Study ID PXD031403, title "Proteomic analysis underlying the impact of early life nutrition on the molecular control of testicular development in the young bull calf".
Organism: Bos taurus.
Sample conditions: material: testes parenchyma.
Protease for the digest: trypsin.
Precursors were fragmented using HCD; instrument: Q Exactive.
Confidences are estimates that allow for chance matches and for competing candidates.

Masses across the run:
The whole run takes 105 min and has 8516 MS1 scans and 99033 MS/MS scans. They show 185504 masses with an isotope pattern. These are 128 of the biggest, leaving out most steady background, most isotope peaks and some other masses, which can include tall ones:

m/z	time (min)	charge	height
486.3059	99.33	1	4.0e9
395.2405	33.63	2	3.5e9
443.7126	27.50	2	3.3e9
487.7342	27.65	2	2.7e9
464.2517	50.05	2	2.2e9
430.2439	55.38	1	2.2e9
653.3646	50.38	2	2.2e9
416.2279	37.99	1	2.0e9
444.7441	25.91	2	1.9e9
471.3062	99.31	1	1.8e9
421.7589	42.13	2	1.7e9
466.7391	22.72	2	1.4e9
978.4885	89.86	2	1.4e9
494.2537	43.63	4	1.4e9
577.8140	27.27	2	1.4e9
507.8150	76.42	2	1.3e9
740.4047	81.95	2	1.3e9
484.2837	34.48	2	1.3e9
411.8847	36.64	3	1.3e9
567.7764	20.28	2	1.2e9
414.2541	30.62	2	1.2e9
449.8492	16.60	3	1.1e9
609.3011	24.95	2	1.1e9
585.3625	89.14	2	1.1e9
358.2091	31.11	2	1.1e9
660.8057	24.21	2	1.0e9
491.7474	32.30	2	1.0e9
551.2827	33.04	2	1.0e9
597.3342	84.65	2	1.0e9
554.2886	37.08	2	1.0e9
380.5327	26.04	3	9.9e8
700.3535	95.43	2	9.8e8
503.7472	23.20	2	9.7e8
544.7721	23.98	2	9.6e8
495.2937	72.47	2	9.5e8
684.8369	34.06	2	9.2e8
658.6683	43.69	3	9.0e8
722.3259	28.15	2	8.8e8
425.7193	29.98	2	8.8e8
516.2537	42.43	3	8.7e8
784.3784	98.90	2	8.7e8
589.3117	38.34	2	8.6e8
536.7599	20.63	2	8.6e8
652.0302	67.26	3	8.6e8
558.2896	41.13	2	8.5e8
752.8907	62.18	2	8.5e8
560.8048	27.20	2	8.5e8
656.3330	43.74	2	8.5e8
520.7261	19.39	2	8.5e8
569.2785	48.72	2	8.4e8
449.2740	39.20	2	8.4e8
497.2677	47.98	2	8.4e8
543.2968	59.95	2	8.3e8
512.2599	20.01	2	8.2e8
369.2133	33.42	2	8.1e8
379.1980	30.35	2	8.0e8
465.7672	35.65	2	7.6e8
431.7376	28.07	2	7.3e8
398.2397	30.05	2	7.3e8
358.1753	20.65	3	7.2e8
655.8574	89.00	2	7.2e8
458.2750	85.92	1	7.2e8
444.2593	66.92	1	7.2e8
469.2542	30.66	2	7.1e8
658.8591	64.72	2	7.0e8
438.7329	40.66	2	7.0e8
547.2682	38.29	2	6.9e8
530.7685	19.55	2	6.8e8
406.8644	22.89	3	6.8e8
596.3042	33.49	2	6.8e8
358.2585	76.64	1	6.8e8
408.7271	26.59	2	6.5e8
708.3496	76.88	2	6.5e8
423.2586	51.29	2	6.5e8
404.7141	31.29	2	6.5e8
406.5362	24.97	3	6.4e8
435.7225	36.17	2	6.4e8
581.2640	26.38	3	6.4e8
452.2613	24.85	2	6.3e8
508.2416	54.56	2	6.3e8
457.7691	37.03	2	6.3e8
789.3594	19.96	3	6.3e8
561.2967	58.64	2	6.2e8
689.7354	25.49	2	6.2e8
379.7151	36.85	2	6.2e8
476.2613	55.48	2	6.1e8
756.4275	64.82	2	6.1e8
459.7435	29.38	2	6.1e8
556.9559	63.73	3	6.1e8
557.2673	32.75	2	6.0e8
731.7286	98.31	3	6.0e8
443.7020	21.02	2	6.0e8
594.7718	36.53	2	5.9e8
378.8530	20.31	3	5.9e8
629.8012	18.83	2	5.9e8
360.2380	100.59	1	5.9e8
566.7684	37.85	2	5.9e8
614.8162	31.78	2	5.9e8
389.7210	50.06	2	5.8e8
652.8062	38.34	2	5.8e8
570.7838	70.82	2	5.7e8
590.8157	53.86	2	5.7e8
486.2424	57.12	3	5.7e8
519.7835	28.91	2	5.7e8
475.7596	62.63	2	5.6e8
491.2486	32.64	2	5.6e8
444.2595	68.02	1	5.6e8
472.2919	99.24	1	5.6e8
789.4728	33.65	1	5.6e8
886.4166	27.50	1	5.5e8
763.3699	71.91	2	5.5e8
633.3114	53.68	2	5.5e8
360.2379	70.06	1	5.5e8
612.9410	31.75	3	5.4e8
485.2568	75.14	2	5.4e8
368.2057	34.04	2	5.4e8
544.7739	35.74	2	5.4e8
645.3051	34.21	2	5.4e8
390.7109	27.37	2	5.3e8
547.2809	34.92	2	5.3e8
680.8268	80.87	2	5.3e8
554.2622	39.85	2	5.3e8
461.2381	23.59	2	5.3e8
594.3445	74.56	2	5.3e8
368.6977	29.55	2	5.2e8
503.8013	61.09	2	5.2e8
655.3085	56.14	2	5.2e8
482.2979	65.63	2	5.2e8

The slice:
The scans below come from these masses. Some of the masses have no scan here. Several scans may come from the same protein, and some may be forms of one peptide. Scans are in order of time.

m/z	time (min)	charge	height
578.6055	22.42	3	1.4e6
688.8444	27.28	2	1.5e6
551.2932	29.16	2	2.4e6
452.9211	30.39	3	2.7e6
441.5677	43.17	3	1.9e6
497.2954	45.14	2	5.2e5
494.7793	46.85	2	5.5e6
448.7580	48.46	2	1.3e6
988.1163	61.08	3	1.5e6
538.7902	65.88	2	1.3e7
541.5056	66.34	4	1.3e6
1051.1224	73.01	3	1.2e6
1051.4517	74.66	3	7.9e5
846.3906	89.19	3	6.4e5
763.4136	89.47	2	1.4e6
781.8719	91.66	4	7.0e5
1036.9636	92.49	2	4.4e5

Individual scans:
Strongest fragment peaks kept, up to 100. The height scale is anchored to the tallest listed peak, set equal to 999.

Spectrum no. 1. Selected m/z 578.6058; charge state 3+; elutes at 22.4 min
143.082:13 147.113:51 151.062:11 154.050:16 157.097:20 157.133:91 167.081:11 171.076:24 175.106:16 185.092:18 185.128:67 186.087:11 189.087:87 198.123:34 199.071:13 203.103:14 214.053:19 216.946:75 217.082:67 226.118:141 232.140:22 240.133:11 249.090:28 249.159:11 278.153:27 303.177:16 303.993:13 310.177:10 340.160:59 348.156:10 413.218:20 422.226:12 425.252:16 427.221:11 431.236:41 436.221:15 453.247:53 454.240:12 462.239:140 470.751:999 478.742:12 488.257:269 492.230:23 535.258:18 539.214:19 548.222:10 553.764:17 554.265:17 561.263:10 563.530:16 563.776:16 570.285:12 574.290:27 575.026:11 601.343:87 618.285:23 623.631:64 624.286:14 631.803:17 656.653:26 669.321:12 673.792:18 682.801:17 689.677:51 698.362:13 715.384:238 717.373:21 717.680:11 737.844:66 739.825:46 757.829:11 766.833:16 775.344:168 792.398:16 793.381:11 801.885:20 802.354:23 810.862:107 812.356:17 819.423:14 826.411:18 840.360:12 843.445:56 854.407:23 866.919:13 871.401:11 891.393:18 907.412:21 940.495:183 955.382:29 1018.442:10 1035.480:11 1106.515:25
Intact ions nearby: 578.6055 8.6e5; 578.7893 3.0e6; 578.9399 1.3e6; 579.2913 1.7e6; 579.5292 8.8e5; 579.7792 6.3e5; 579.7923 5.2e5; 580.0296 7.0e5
Possible sequences:
- IAANEEAQDKEEQMK 99%
Source protein: Nuclear autoantigenic sperm protein (NASP, Q2T9P4)
Explained peaks:
  147.113 y1
  157.133 a2
  185.128 b2
  278.153 y2
  535.258 y4
  553.764 y9++
  554.265 y9++ 13C
  618.285 y10++
  673.792 y11-H2O++
  682.801 y11++
  739.825 y12++
  766.833 y13-NH3++
  775.344 y13++
  792.398 y6
  802.354 y14-NH3++
  810.862 y14++
  907.412 y7
  1018.442 y8-NH3
  1035.480 y8
  1106.515 y9

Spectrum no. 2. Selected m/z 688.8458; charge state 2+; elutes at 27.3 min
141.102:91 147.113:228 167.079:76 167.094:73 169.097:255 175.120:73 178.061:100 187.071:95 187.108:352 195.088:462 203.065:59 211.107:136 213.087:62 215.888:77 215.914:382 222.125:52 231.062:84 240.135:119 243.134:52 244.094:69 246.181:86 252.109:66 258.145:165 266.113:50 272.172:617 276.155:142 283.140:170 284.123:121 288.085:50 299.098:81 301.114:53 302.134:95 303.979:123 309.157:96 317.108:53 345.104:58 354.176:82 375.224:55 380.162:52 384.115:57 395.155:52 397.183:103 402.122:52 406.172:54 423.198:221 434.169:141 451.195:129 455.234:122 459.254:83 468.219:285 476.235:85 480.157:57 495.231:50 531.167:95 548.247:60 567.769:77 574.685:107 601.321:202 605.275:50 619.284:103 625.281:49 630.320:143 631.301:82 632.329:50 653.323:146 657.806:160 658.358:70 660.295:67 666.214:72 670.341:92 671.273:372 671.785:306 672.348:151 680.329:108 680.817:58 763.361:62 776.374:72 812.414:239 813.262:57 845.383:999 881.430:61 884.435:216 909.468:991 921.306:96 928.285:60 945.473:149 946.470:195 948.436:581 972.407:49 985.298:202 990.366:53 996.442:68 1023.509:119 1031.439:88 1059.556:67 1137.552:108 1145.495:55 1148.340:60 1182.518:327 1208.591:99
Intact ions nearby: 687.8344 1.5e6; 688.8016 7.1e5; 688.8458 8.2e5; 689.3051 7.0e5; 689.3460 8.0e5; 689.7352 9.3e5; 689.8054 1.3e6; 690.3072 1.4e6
Possible sequences:
- APANNPPNPEEVK 99%
Source protein: Solute carrier family 4 member 1 adaptor protein (SLC4A1AP, F1MR50)
Explained peaks:
  141.102 a2
  147.113 y1
  169.097 b2
  222.125 b3-H2O
  240.135 b3
  246.181 y2
  283.140 int. PAN
  309.157 int. NPP
  354.176 b4
  375.224 y3
  397.183 int. PANN
  423.198 int. NNPP
  451.195 b5-NH3
  455.234 y8++
  468.219 b5
  548.247 b6-NH3
  601.321 y5
  653.323 y12++
  680.329 parent-NH3++
  776.374 b8
  812.414 y7
  909.468 y8
  1023.509 y9
  1137.552 y10
  1208.591 y11
Probable second peptide in the scan: DDGGGEPESMEPR (2+, m/z 688.27): y1 175.120, b2 231.062, y2 272.172, b3 288.085, b4 345.104, b6 531.167, y5 619.284, y7 845.383, y9 1031.439, y11 1145.495

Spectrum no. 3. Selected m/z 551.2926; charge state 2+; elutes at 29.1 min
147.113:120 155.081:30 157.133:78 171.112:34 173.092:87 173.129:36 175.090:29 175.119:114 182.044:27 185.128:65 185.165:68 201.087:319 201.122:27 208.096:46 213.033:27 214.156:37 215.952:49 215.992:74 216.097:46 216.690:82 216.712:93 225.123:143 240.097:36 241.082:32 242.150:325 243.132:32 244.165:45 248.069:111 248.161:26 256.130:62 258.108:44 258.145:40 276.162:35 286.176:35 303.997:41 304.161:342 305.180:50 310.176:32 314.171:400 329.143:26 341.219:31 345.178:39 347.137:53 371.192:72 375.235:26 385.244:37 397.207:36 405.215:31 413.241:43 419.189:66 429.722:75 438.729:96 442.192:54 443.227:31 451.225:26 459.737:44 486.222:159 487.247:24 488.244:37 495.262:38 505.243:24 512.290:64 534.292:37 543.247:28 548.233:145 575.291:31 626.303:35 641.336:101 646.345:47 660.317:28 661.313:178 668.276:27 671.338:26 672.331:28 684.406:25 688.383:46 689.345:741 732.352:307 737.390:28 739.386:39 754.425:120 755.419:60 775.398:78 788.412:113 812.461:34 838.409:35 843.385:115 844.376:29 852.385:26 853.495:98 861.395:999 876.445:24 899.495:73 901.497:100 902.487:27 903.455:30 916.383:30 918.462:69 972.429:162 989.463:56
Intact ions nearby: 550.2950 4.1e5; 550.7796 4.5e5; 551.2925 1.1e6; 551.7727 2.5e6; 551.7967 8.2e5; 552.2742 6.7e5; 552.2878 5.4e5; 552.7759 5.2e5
Possible sequences:
- AELVPSQETK 95%
Source protein: Nuclear autoantigenic sperm protein (NASP, Q2T9P4)
Explained peaks:
  147.113 y1
  173.092 a2
  201.087 b2
  248.161 y2
  286.176 a3
  314.171 b3
  345.178 y6++
  385.244 a4
  413.241 b4
  442.192 int. PSQE
  487.247 y4-H2O
  671.338 y6-H2O
  672.331 y6-NH3
  689.345 y6
  788.412 y7
  901.497 y8

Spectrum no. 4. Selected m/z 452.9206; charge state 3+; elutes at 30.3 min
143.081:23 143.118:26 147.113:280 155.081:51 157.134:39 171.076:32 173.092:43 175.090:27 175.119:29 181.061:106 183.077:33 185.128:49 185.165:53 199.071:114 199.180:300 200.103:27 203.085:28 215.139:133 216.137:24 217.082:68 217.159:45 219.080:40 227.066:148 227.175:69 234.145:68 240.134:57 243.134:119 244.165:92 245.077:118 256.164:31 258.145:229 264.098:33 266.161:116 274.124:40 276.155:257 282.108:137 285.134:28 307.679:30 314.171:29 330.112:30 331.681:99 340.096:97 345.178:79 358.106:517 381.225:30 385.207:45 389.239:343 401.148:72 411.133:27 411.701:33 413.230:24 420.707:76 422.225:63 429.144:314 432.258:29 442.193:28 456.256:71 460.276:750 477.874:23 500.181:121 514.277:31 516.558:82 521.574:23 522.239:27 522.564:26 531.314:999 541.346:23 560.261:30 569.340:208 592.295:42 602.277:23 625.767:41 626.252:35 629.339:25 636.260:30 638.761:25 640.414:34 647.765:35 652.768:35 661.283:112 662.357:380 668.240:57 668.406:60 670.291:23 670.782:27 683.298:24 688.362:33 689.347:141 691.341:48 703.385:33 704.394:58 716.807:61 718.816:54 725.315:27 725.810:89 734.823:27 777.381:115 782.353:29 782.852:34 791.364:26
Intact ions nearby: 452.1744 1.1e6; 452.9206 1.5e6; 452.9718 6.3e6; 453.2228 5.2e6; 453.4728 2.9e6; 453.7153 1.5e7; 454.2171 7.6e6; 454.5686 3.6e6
Compared with scan 3, this peptide measures about 255.17 Da heavier. Shared peaks include that scan's y1, y6 and y6++. Moved by the same mass: scan 3's b2 to 456.256 (b4 here), b3 to 569.340 (b5 here), b4 to 668.406 (b6 here).
Possible sequences:
- VRAELVPSQETK 85%
- something unlisted 15%
Source protein: Nuclear autoantigenic sperm protein (NASP, Q2T9P4)
Explained peaks:
  147.113 y1
  345.178 y6++
  456.256 b4
  541.346 a5
  569.340 b5
  592.295 y5
  629.339 y11++
  640.414 a6
  668.406 b6
  689.347 y6
Probable second peptide in the scan: EDMAALEK (2+, m/z 453.72): b2 245.077, y2 276.155, y3 389.239, y4 460.276, y5 531.314, y6 662.357, y7 777.381

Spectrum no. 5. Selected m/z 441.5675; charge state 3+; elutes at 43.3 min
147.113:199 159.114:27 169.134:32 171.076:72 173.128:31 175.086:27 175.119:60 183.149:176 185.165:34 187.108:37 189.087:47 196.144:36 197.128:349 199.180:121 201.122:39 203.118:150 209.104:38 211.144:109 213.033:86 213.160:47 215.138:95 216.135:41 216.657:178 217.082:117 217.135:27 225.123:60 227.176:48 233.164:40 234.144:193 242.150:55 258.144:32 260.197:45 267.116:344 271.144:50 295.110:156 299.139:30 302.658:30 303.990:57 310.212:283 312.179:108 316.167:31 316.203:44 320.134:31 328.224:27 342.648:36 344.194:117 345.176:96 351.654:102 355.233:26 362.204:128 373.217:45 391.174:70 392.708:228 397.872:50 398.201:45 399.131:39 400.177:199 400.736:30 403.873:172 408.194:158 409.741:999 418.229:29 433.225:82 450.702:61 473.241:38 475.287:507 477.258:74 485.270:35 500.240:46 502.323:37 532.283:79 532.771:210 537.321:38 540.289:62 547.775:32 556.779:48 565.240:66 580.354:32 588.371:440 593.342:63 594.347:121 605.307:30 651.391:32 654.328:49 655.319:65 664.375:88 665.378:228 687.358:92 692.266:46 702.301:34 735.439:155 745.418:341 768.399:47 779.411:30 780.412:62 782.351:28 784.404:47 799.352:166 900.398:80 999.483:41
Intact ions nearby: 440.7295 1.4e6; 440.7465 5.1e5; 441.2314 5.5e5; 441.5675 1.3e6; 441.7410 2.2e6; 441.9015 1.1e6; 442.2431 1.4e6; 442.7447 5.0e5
Possible sequences:
- LPLVTPHTQ[Deamidated]C[Carbamidomethyl]R 90%
Source protein: 26S proteasome regulatory subunit 4 (PSMC1, A4FUZ3)
Explained peaks:
  175.119 y1
  183.149 a2
  211.144 b2
  342.648 y5-H2O++
  351.654 y5++
  391.174 y6-H2O++
  400.177 y6++
  403.873 y10+++
  450.702 y7++
  500.240 y8++
  547.775 y9-H2O++
  556.779 y9++
  565.240 y4
  605.307 y10++
  702.301 y5
  799.352 y6
  900.398 y7

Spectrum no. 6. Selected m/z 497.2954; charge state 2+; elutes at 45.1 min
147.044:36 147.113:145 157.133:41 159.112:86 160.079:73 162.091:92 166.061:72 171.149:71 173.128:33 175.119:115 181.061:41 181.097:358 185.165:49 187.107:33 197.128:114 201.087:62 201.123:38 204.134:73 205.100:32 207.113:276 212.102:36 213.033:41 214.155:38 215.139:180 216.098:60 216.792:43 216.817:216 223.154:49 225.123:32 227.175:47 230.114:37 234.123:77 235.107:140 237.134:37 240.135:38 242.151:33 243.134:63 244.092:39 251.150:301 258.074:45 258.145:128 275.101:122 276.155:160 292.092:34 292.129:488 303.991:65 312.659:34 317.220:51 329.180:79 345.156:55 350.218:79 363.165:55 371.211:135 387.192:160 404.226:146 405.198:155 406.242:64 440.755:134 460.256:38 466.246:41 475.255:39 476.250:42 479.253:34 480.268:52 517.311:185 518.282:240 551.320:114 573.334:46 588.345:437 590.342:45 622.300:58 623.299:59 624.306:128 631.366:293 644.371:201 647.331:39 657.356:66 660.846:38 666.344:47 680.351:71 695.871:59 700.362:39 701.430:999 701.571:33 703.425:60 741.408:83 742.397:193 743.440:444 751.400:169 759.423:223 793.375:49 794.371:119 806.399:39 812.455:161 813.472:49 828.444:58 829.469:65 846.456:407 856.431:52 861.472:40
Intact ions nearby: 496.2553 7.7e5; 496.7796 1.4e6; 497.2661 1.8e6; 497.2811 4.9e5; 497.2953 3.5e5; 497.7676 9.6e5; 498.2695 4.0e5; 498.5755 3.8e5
Possible sequences:
- LHVALEGVR 90%
Source protein: Gamma-glutamylaminecyclotransferase (GGACT, Q0VFX9)
Explained peaks:
  175.119 y1
  223.154 a2
  251.150 b2
  350.218 b3
  440.755 y8++
  573.334 y5
  644.371 y6
  743.440 y7

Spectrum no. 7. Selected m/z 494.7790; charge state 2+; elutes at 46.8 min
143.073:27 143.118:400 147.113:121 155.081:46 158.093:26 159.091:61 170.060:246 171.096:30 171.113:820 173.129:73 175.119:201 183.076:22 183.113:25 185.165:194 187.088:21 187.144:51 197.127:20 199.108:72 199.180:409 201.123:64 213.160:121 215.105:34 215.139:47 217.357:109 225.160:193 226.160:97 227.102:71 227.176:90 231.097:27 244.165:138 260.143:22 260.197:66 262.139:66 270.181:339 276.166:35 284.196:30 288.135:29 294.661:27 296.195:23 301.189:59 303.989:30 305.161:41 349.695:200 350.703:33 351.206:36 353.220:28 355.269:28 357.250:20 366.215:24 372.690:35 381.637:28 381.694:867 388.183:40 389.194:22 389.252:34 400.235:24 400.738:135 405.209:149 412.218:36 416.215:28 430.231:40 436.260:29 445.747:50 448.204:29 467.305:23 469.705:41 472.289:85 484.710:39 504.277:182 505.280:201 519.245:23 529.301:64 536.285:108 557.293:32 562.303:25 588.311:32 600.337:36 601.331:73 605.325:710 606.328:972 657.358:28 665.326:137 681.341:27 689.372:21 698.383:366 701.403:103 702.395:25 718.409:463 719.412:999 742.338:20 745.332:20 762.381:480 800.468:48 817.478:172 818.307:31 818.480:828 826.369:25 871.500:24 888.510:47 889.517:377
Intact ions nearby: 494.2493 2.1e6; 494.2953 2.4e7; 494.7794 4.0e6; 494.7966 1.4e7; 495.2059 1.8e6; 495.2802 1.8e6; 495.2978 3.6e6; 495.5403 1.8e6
Possible sequences:
- LIPEM[Oxidation]LTR 99%
Source protein: Serpin A3-8 (SERPINA3-8, A6QPQ2)
Explained peaks:
  158.093 y1-NH3
  175.119 y1
  199.180 a2
  227.176 b2
  276.166 y2
  349.695 y6-CH4SO++
  372.690 y6-H2O++
  381.694 y6++
  389.252 y3
  472.289 y4-CH4SO
  536.285 y4
  601.331 y5-CH4SO
  665.326 y5
  698.383 y6-CH4SO
  762.381 y6
Probable second peptide in the scan: VAVLTVTER (2+, m/z 494.30): b2 171.113, b3 270.181, y3 405.209, y4 504.277, y5 605.325, y6 718.409, y7 817.478, y8 888.510

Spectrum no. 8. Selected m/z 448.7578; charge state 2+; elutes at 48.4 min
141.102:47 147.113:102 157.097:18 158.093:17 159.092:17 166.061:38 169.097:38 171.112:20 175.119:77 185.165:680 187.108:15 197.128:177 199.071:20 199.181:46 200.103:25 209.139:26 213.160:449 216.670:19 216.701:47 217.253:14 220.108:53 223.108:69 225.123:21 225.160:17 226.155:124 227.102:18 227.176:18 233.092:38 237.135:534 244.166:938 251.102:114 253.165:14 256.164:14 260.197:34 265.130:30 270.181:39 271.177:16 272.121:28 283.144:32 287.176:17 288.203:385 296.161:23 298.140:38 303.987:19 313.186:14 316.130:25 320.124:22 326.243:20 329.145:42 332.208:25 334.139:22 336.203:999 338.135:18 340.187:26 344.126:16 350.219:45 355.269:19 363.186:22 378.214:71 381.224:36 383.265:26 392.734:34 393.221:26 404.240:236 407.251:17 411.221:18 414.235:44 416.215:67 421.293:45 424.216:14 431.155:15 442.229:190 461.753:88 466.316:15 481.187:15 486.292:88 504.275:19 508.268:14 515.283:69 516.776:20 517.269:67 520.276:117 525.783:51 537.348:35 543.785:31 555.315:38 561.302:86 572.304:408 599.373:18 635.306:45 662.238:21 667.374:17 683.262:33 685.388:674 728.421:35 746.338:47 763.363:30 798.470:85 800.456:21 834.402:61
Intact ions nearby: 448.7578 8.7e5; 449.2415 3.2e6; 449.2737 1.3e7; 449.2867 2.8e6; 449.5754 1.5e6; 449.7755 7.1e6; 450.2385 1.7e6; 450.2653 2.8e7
Possible sequences:
- PAEIPELK 55%
- something unlisted 45%
Source protein: Solute carrier family 4 member 1 adaptor protein (SLC4A1AP, F1MR50), if the peptide is right
Explained peaks:
  141.102 a2
  147.113 y1
  169.097 b2
  260.197 y2
  298.140 b3
  411.221 b4
  486.292 y4
  599.373 y5
  728.421 y6

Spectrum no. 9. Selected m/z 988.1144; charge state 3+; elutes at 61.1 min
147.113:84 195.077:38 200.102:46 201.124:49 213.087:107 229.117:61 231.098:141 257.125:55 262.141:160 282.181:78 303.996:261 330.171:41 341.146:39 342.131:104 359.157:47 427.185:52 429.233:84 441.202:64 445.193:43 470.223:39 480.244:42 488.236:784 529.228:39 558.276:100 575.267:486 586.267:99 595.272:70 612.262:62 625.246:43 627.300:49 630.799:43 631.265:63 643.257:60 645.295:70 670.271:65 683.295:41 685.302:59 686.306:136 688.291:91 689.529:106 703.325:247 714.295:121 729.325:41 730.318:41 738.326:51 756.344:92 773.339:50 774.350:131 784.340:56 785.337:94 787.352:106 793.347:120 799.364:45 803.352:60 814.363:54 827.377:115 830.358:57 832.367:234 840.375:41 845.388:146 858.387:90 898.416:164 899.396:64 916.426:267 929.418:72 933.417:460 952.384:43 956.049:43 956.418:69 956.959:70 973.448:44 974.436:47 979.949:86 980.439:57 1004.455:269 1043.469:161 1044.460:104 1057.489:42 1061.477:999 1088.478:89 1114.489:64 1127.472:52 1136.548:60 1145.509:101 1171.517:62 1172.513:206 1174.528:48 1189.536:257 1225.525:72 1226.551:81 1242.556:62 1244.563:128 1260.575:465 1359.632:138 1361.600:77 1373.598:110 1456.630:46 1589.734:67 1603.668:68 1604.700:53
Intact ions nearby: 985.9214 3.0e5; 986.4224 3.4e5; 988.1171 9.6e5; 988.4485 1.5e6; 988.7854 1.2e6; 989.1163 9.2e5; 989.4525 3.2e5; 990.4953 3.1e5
Possible sequences:
- LSVEESEAAGDGVETEVAQGATEQSPEDK 99%
Source protein: Nuclear autoantigenic sperm protein (NASP, Q2T9P4)
Explained peaks:
  147.113 y1
  200.102 int. AQ
  201.124 b2
  213.087 int. ET-H2O
  229.117 int. VE
  231.098 int. ET
  257.125 int. AQG
  262.141 y2
  282.181 b3-H2O
  341.146 int. TEQ-H2O
  342.131 int. PED
  359.157 int. TEQ
  429.233 b4
  445.193 int. SVEE
  470.223 y4-H2O
  488.236 y4
  558.276 b5
  575.267 y5
  586.267 y11-H2O++
  595.272 y11++
  627.300 b6-H2O
  686.306 y6-NH3
  703.325 y6
  756.344 b7-H2O
  774.350 b7
  814.363 y7-H2O
  827.377 b8-H2O
  832.367 y7
  845.388 b8
  898.416 b9-H2O
  916.426 b9
  929.418 y18-NH3++
  933.417 y8
  973.448 b10
  1004.455 y9
  1043.469 y10-H2O
  1044.460 y10-NH3
  1061.477 y10
  1088.478 b11
  1127.472 b12-H2O
  1145.509 b12
  1171.517 y11-H2O
  1172.513 y11-NH3
  1189.536 y11
  1226.551 b13-H2O
  1242.556 y12-H2O
  1244.563 b13
  1260.575 y12
  1359.632 y13
  1373.598 b14
  1456.630 b15-H2O
  1589.734 y15

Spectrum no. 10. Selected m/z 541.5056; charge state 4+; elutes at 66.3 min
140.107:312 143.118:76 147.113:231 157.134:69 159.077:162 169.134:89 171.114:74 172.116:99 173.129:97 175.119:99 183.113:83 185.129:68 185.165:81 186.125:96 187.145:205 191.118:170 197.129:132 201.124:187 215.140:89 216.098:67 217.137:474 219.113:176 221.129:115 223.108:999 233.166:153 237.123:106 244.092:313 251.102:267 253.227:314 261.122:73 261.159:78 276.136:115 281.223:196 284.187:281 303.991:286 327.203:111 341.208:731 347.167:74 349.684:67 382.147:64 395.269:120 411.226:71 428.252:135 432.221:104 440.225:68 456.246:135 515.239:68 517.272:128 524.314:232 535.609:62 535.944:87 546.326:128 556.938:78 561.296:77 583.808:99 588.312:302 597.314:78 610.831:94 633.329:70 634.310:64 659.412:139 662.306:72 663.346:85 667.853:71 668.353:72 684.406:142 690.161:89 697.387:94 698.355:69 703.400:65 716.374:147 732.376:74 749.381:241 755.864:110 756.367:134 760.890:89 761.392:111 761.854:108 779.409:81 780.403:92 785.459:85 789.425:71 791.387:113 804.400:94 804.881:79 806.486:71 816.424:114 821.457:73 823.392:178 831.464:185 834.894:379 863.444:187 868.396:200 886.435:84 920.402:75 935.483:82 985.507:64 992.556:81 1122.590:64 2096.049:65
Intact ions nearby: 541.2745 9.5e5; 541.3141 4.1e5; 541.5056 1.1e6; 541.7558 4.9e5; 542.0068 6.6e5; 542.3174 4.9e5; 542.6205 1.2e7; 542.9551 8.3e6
Possible sequences:
- SYMISADMAHAVHPNYLDK 99%
Source protein: Aspartyl aminopeptidase (DNPEP, Q2HJH1)
Explained peaks:
  147.113 y1
  223.108 a2
  251.102 b2
  382.147 b3
  556.938 y15+++
  588.312 y10-H2O++
  597.314 y10++
  634.310 y5-H2O
  698.355 y12++
  749.381 y6
  755.864 y13++
  756.367 y13++ 13C
  791.387 y14++
  834.894 y15++
  886.435 y7
  985.507 y8

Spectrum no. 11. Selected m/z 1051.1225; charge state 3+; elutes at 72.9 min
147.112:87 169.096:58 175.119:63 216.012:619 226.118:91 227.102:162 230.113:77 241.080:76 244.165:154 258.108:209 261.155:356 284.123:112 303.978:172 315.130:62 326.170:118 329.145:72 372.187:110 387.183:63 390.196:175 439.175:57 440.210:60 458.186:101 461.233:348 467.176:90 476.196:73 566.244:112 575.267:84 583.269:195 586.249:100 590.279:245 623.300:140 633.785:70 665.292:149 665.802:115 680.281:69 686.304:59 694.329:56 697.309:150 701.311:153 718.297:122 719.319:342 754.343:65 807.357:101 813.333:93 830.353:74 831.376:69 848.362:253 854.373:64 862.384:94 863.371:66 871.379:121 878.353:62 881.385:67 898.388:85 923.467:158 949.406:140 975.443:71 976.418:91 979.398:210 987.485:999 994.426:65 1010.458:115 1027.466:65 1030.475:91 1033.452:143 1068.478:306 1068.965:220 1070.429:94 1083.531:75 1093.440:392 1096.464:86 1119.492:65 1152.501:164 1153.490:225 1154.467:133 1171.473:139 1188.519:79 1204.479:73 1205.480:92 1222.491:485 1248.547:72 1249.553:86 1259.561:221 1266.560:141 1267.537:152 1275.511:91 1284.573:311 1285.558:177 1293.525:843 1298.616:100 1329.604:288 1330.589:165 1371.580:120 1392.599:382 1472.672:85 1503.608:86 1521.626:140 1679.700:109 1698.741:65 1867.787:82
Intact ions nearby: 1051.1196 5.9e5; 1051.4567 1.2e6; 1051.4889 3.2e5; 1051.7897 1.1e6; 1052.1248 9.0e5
Possible sequences:
- QEPEVNGGSGDTISTGTEVAENMEEEAENK 99%
Source protein: Nuclear autoantigenic sperm protein (NASP, Q2T9P4)
Explained peaks:
  147.112 y1
  227.102 int. EP
  230.113 a2
  241.080 b2-NH3
  258.108 b2
  261.155 y2
  315.130 int. AEN
  326.170 int. PEV
  372.187 y3-H2O
  390.196 y3
  440.210 int. PEVN
  461.233 y4
  467.176 b4-NH3
  566.244 b5-NH3
  583.269 b5
  590.279 y5
  680.281 b6-NH3
  697.309 b6
  701.311 y6-H2O
  719.319 y6
  754.343 b7
  830.353 y7-H2O
  848.362 y7
  898.388 b9
  979.398 y8
  1070.429 b11
  1093.440 y9
  1153.490 b12-H2O
  1154.467 b12-NH3
  1171.473 b12
  1204.479 y10-H2O
  1205.480 y10-NH3
  1222.491 y10
  1266.560 b13-H2O
  1267.537 b13-NH3
  1275.511 y11-H2O
  1284.573 b13
  1293.525 y11
  1371.580 b14
  1392.599 y12
  1472.672 b15
  1503.608 y13-H2O
  1521.626 y13
  1679.700 y15
  1867.787 y17

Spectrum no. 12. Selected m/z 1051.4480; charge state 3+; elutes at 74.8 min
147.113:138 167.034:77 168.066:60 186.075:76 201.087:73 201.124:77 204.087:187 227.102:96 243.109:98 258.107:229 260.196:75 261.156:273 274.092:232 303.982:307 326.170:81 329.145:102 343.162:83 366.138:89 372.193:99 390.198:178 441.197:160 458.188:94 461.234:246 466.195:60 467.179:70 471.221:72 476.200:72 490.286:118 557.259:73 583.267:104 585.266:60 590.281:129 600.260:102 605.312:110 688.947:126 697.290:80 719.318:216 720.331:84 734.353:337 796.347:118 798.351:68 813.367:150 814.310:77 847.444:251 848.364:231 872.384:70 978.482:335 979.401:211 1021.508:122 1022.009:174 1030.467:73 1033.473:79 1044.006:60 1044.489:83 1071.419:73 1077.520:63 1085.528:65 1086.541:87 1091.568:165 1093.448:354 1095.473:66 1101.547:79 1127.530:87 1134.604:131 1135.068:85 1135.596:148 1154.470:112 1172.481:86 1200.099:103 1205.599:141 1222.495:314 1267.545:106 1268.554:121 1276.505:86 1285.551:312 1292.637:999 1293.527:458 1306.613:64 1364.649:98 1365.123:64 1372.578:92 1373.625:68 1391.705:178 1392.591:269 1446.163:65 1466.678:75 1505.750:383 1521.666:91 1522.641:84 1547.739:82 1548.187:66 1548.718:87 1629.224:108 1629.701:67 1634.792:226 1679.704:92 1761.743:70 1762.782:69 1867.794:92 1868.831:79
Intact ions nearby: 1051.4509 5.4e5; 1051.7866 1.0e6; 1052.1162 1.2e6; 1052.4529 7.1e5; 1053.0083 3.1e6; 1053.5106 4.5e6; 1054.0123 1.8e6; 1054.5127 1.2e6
Against scan 11, the neutral mass is about 0.98 Da heavier. The peaks in common include scan 11's y7, y8, y9, y10, y11, y12, y15 and y17. Moved by the same mass: that scan's b11 to 1071.419, b13 to 1285.551, b14 to 1372.578.
Possible sequences:
- QEPEVN[Deamidated]GGSGDTISTGTEVAENMEEEAENK 90%
Source protein: Nuclear autoantigenic sperm protein (NASP, Q2T9P4)
Explained peaks:
  147.113 y1
  258.107 b2
  261.156 y2
  326.170 int. PEV
  329.145 int. VN[Deamidated]GG
  372.193 y3-H2O
  390.198 y3
  441.197 int. PEVN[Deamidated]
  461.234 y4
  466.195 b4-H2O
  467.179 b4-NH3
  583.267 b5
  590.281 y5
  719.318 y6
  848.364 y7
  979.401 y8
  1071.419 b11
  1093.448 y9
  1154.470 b12-H2O
  1172.481 b12
  1222.495 y10
  1267.545 b13-H2O
  1268.554 b13-H2O 13C
  1276.505 y11-NH3
  1285.551 b13
  1293.527 y11
  1372.578 b14
  1392.591 y12
  1679.704 y15
  1867.794 y17

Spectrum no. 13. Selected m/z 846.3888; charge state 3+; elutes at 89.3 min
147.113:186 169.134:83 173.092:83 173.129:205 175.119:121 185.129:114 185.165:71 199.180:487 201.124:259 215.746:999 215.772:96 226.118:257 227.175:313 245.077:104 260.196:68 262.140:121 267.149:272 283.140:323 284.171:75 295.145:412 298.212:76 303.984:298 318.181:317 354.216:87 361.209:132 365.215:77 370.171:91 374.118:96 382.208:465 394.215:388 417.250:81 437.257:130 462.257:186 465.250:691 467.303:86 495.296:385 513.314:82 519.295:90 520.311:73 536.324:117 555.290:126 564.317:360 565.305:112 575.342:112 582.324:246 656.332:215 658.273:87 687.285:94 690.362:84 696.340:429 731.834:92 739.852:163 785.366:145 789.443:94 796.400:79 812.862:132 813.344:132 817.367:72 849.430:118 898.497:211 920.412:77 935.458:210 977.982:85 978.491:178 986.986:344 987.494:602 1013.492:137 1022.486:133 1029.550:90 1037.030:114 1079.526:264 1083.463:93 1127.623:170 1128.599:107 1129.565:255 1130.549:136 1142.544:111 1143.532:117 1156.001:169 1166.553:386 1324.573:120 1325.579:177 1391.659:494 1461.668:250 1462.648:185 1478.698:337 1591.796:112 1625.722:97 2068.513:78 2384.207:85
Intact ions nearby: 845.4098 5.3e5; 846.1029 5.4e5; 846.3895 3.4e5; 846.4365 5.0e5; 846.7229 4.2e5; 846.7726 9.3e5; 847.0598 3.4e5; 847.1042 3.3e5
Possible sequences:
- ILAEDEELYGDFEDLETGDVHK 99%
Source protein: BMS1 ribosome biogenesis factor (BMS1, E1BPP2)
Explained peaks:
  147.113 y1
  199.180 a2
  227.175 b2
  267.149 y2-NH3
  284.171 y2
  298.212 b3
  555.290 y5
  656.332 y6
  785.366 y7
  812.862 y14++
  1013.492 y9
  1142.544 y10
  1156.001 y20++
  1461.668 y13

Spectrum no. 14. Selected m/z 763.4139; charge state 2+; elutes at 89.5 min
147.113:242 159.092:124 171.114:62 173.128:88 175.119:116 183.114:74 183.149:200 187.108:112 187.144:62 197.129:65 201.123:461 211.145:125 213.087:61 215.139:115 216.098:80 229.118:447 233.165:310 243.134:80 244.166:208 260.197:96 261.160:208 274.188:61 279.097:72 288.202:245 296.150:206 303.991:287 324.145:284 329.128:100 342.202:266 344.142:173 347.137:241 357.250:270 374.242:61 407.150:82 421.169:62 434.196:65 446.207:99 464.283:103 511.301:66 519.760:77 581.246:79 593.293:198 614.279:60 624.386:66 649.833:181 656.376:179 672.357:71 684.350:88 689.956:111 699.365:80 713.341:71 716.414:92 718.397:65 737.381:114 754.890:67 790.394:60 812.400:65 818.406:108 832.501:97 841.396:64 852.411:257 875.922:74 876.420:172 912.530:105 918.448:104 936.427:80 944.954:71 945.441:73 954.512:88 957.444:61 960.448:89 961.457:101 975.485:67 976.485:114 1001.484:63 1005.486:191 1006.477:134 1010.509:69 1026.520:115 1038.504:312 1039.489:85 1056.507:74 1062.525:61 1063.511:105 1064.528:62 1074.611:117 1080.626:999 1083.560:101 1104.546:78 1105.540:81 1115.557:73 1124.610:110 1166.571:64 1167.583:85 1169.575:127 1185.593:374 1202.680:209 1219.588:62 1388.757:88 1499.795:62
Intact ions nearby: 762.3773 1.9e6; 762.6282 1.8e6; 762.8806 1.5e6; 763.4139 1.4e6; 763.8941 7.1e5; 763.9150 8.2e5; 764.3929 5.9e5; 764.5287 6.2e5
Possible sequences:
- HWQEITFNLPIK 99%
Source protein: Alpha-1,3-glucosyltransferase (ALG6, F6QF86)
Explained peaks:
  147.113 y1
  159.092 immonium W
  260.197 y2
  296.150 a2
  324.145 b2
  357.250 y3
  434.196 b3-H2O
  464.283 y8-H2O++
  581.246 b4
  832.501 y7
  1074.611 y9
  1169.575 b9
  1202.680 y10
  1388.757 y11
Probable second peptide in the scan: AAYDVSSFSFFQR (2+, m/z 762.86): y1 175.119, b4 421.169, y5 684.350, y7 918.448, y8 1005.486, y9 1104.546

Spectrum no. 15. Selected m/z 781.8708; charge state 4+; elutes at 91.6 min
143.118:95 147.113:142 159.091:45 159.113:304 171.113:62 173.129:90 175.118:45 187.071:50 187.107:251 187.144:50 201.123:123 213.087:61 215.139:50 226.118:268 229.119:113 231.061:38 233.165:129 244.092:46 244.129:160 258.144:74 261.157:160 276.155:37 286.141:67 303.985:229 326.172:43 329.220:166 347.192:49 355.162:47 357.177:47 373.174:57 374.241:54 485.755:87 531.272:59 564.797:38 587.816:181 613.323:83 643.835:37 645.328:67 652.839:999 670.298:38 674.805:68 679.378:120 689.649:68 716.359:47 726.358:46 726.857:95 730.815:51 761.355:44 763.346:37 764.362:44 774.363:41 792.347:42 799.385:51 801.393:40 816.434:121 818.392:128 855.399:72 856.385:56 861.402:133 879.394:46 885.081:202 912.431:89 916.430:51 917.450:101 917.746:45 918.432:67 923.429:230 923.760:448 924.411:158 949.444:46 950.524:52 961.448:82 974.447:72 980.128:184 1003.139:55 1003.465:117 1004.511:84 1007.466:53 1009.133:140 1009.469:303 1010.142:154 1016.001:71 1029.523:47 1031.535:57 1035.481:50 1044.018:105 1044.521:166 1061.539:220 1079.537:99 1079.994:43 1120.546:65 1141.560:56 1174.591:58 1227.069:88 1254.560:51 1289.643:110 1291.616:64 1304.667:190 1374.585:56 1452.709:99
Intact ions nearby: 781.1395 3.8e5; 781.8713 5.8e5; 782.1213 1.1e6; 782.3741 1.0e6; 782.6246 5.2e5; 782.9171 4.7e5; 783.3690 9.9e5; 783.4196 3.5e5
Possible sequences:
- VSGLDAEGDGHGPGFYLYDLGSTHGTFLNK 99%
Source protein: Solute carrier family 4 member 1 adaptor protein (SLC4A1AP, F1MR50)
Explained peaks:
  147.113 y1
  159.113 a2
  187.107 b2
  226.118 b3-H2O
  244.129 b3
  258.144 int. SGL
  261.157 y2
  286.141 int. GLD
  357.177 int. GLDA
  373.174 int. SGLD
  374.241 y3
  531.272 y10++
  587.816 y11++
  645.328 y12++
  679.378 y6
  726.857 y13++
  799.385 y22+++
  816.434 y7
  818.392 y23+++
  861.402 y24+++
  885.081 y25+++
  917.746 b27+++
  918.432 b18++
  923.429 y26+++
  923.760 y26+++ 13C
  980.128 y28+++
  1004.511 y9
  1009.133 y29+++
  1009.469 y29+++ 13C
  1044.018 y19++
  1044.521 y10-NH3
  1061.539 y10
  1227.069 y23++
  1289.643 y12
  1291.616 y24++
  1452.709 y13

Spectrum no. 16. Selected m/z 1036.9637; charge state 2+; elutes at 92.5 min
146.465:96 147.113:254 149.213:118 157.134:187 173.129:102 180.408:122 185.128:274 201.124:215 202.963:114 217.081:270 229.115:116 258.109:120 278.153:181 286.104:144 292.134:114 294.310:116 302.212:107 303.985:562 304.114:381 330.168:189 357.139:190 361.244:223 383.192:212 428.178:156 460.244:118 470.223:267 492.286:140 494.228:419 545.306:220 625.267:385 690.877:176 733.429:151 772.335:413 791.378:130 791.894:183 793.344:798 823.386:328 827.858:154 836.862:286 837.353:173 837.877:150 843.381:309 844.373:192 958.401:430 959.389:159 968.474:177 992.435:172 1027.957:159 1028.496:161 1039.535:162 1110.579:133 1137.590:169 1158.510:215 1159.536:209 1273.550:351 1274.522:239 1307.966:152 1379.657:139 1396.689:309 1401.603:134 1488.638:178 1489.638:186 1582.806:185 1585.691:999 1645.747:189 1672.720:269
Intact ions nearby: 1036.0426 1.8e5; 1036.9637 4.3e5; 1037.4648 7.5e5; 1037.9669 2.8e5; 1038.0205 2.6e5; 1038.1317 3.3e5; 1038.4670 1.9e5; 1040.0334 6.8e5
Possible sequences:
- ALSESPSQDSLDAFMSEMK 99%
Source protein: Solute carrier family 4 member 1 adaptor protein (SLC4A1AP, F1MR50)
Explained peaks:
  147.113 y1
  157.134 a2
  173.129 int. LS-CO
  185.128 b2
  201.124 int. LS
  217.081 int. SE
  278.153 y2
  286.104 int. SES-H2O
  304.114 int. SES
  330.168 int. LSE
  383.192 b4-H2O
  428.178 int. PSQD
  470.223 b5-H2O
  494.228 y4
  625.267 y5
  772.335 y6
  793.344 y14++
  827.858 y15-H2O++
  836.862 y15++
  843.381 y7
  958.401 y8
  992.435 y18-H2O++
  1027.957 parent-H2O++
  1158.510 y10
  1273.550 y11
  1401.603 y12
  1488.638 y13
  1489.638 y13 13C
  1585.691 y14
  1672.720 y15

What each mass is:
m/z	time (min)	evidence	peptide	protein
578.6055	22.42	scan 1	IAANEEAQDKEEQMK	NASP
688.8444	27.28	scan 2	APANNPPNPEEVK	SLC4A1AP
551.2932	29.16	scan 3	AELVPSQETK	NASP
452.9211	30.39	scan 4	VRAELVPSQETK	NASP
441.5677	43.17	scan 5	LPLVTPHTQ[Deamidated]C[Carbamidomethyl]R	PSMC1
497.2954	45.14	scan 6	LHVALEGVR	GGACT
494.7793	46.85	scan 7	LIPEM[Oxidation]LTR	SERPINA3-8
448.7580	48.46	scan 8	PAEIPELK (uncertain)	SLC4A1AP, if the peptide is right
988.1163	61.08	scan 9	LSVEESEAAGDGVETEVAQGATEQSPEDK	NASP
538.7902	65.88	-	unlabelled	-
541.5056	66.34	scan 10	SYMISADMAHAVHPNYLDK	DNPEP
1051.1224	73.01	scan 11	QEPEVNGGSGDTISTGTEVAENMEEEAENK	NASP
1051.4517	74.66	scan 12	QEPEVN[Deamidated]GGSGDTISTGTEVAENMEEEAENK	NASP
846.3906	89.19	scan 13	ILAEDEELYGDFEDLETGDVHK	BMS1
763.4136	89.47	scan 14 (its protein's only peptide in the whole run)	HWQEITFNLPIK	ALG6 (rests on one peptide)
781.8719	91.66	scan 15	VSGLDAEGDGHGPGFYLYDLGSTHGTFLNK	SLC4A1AP
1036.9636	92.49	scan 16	ALSESPSQDSLDAFMSEMK	SLC4A1AP

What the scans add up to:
- Scans 1, 3, 4, 9, 11 and 12: 5 peptides of Nuclear autoantigenic sperm protein (NASP, Q2T9P4). These scans cover residues 404-444, 447-461 and 726-755 of its 777 residues.
- Scans 2, 15 and 16: 3 peptides of Solute carrier family 4 member 1 adaptor protein (SLC4A1AP, F1MR50). These scans cover residues 35-47, 162-191 and 471-489 of its 741 residues. Scan 8 may belong here too.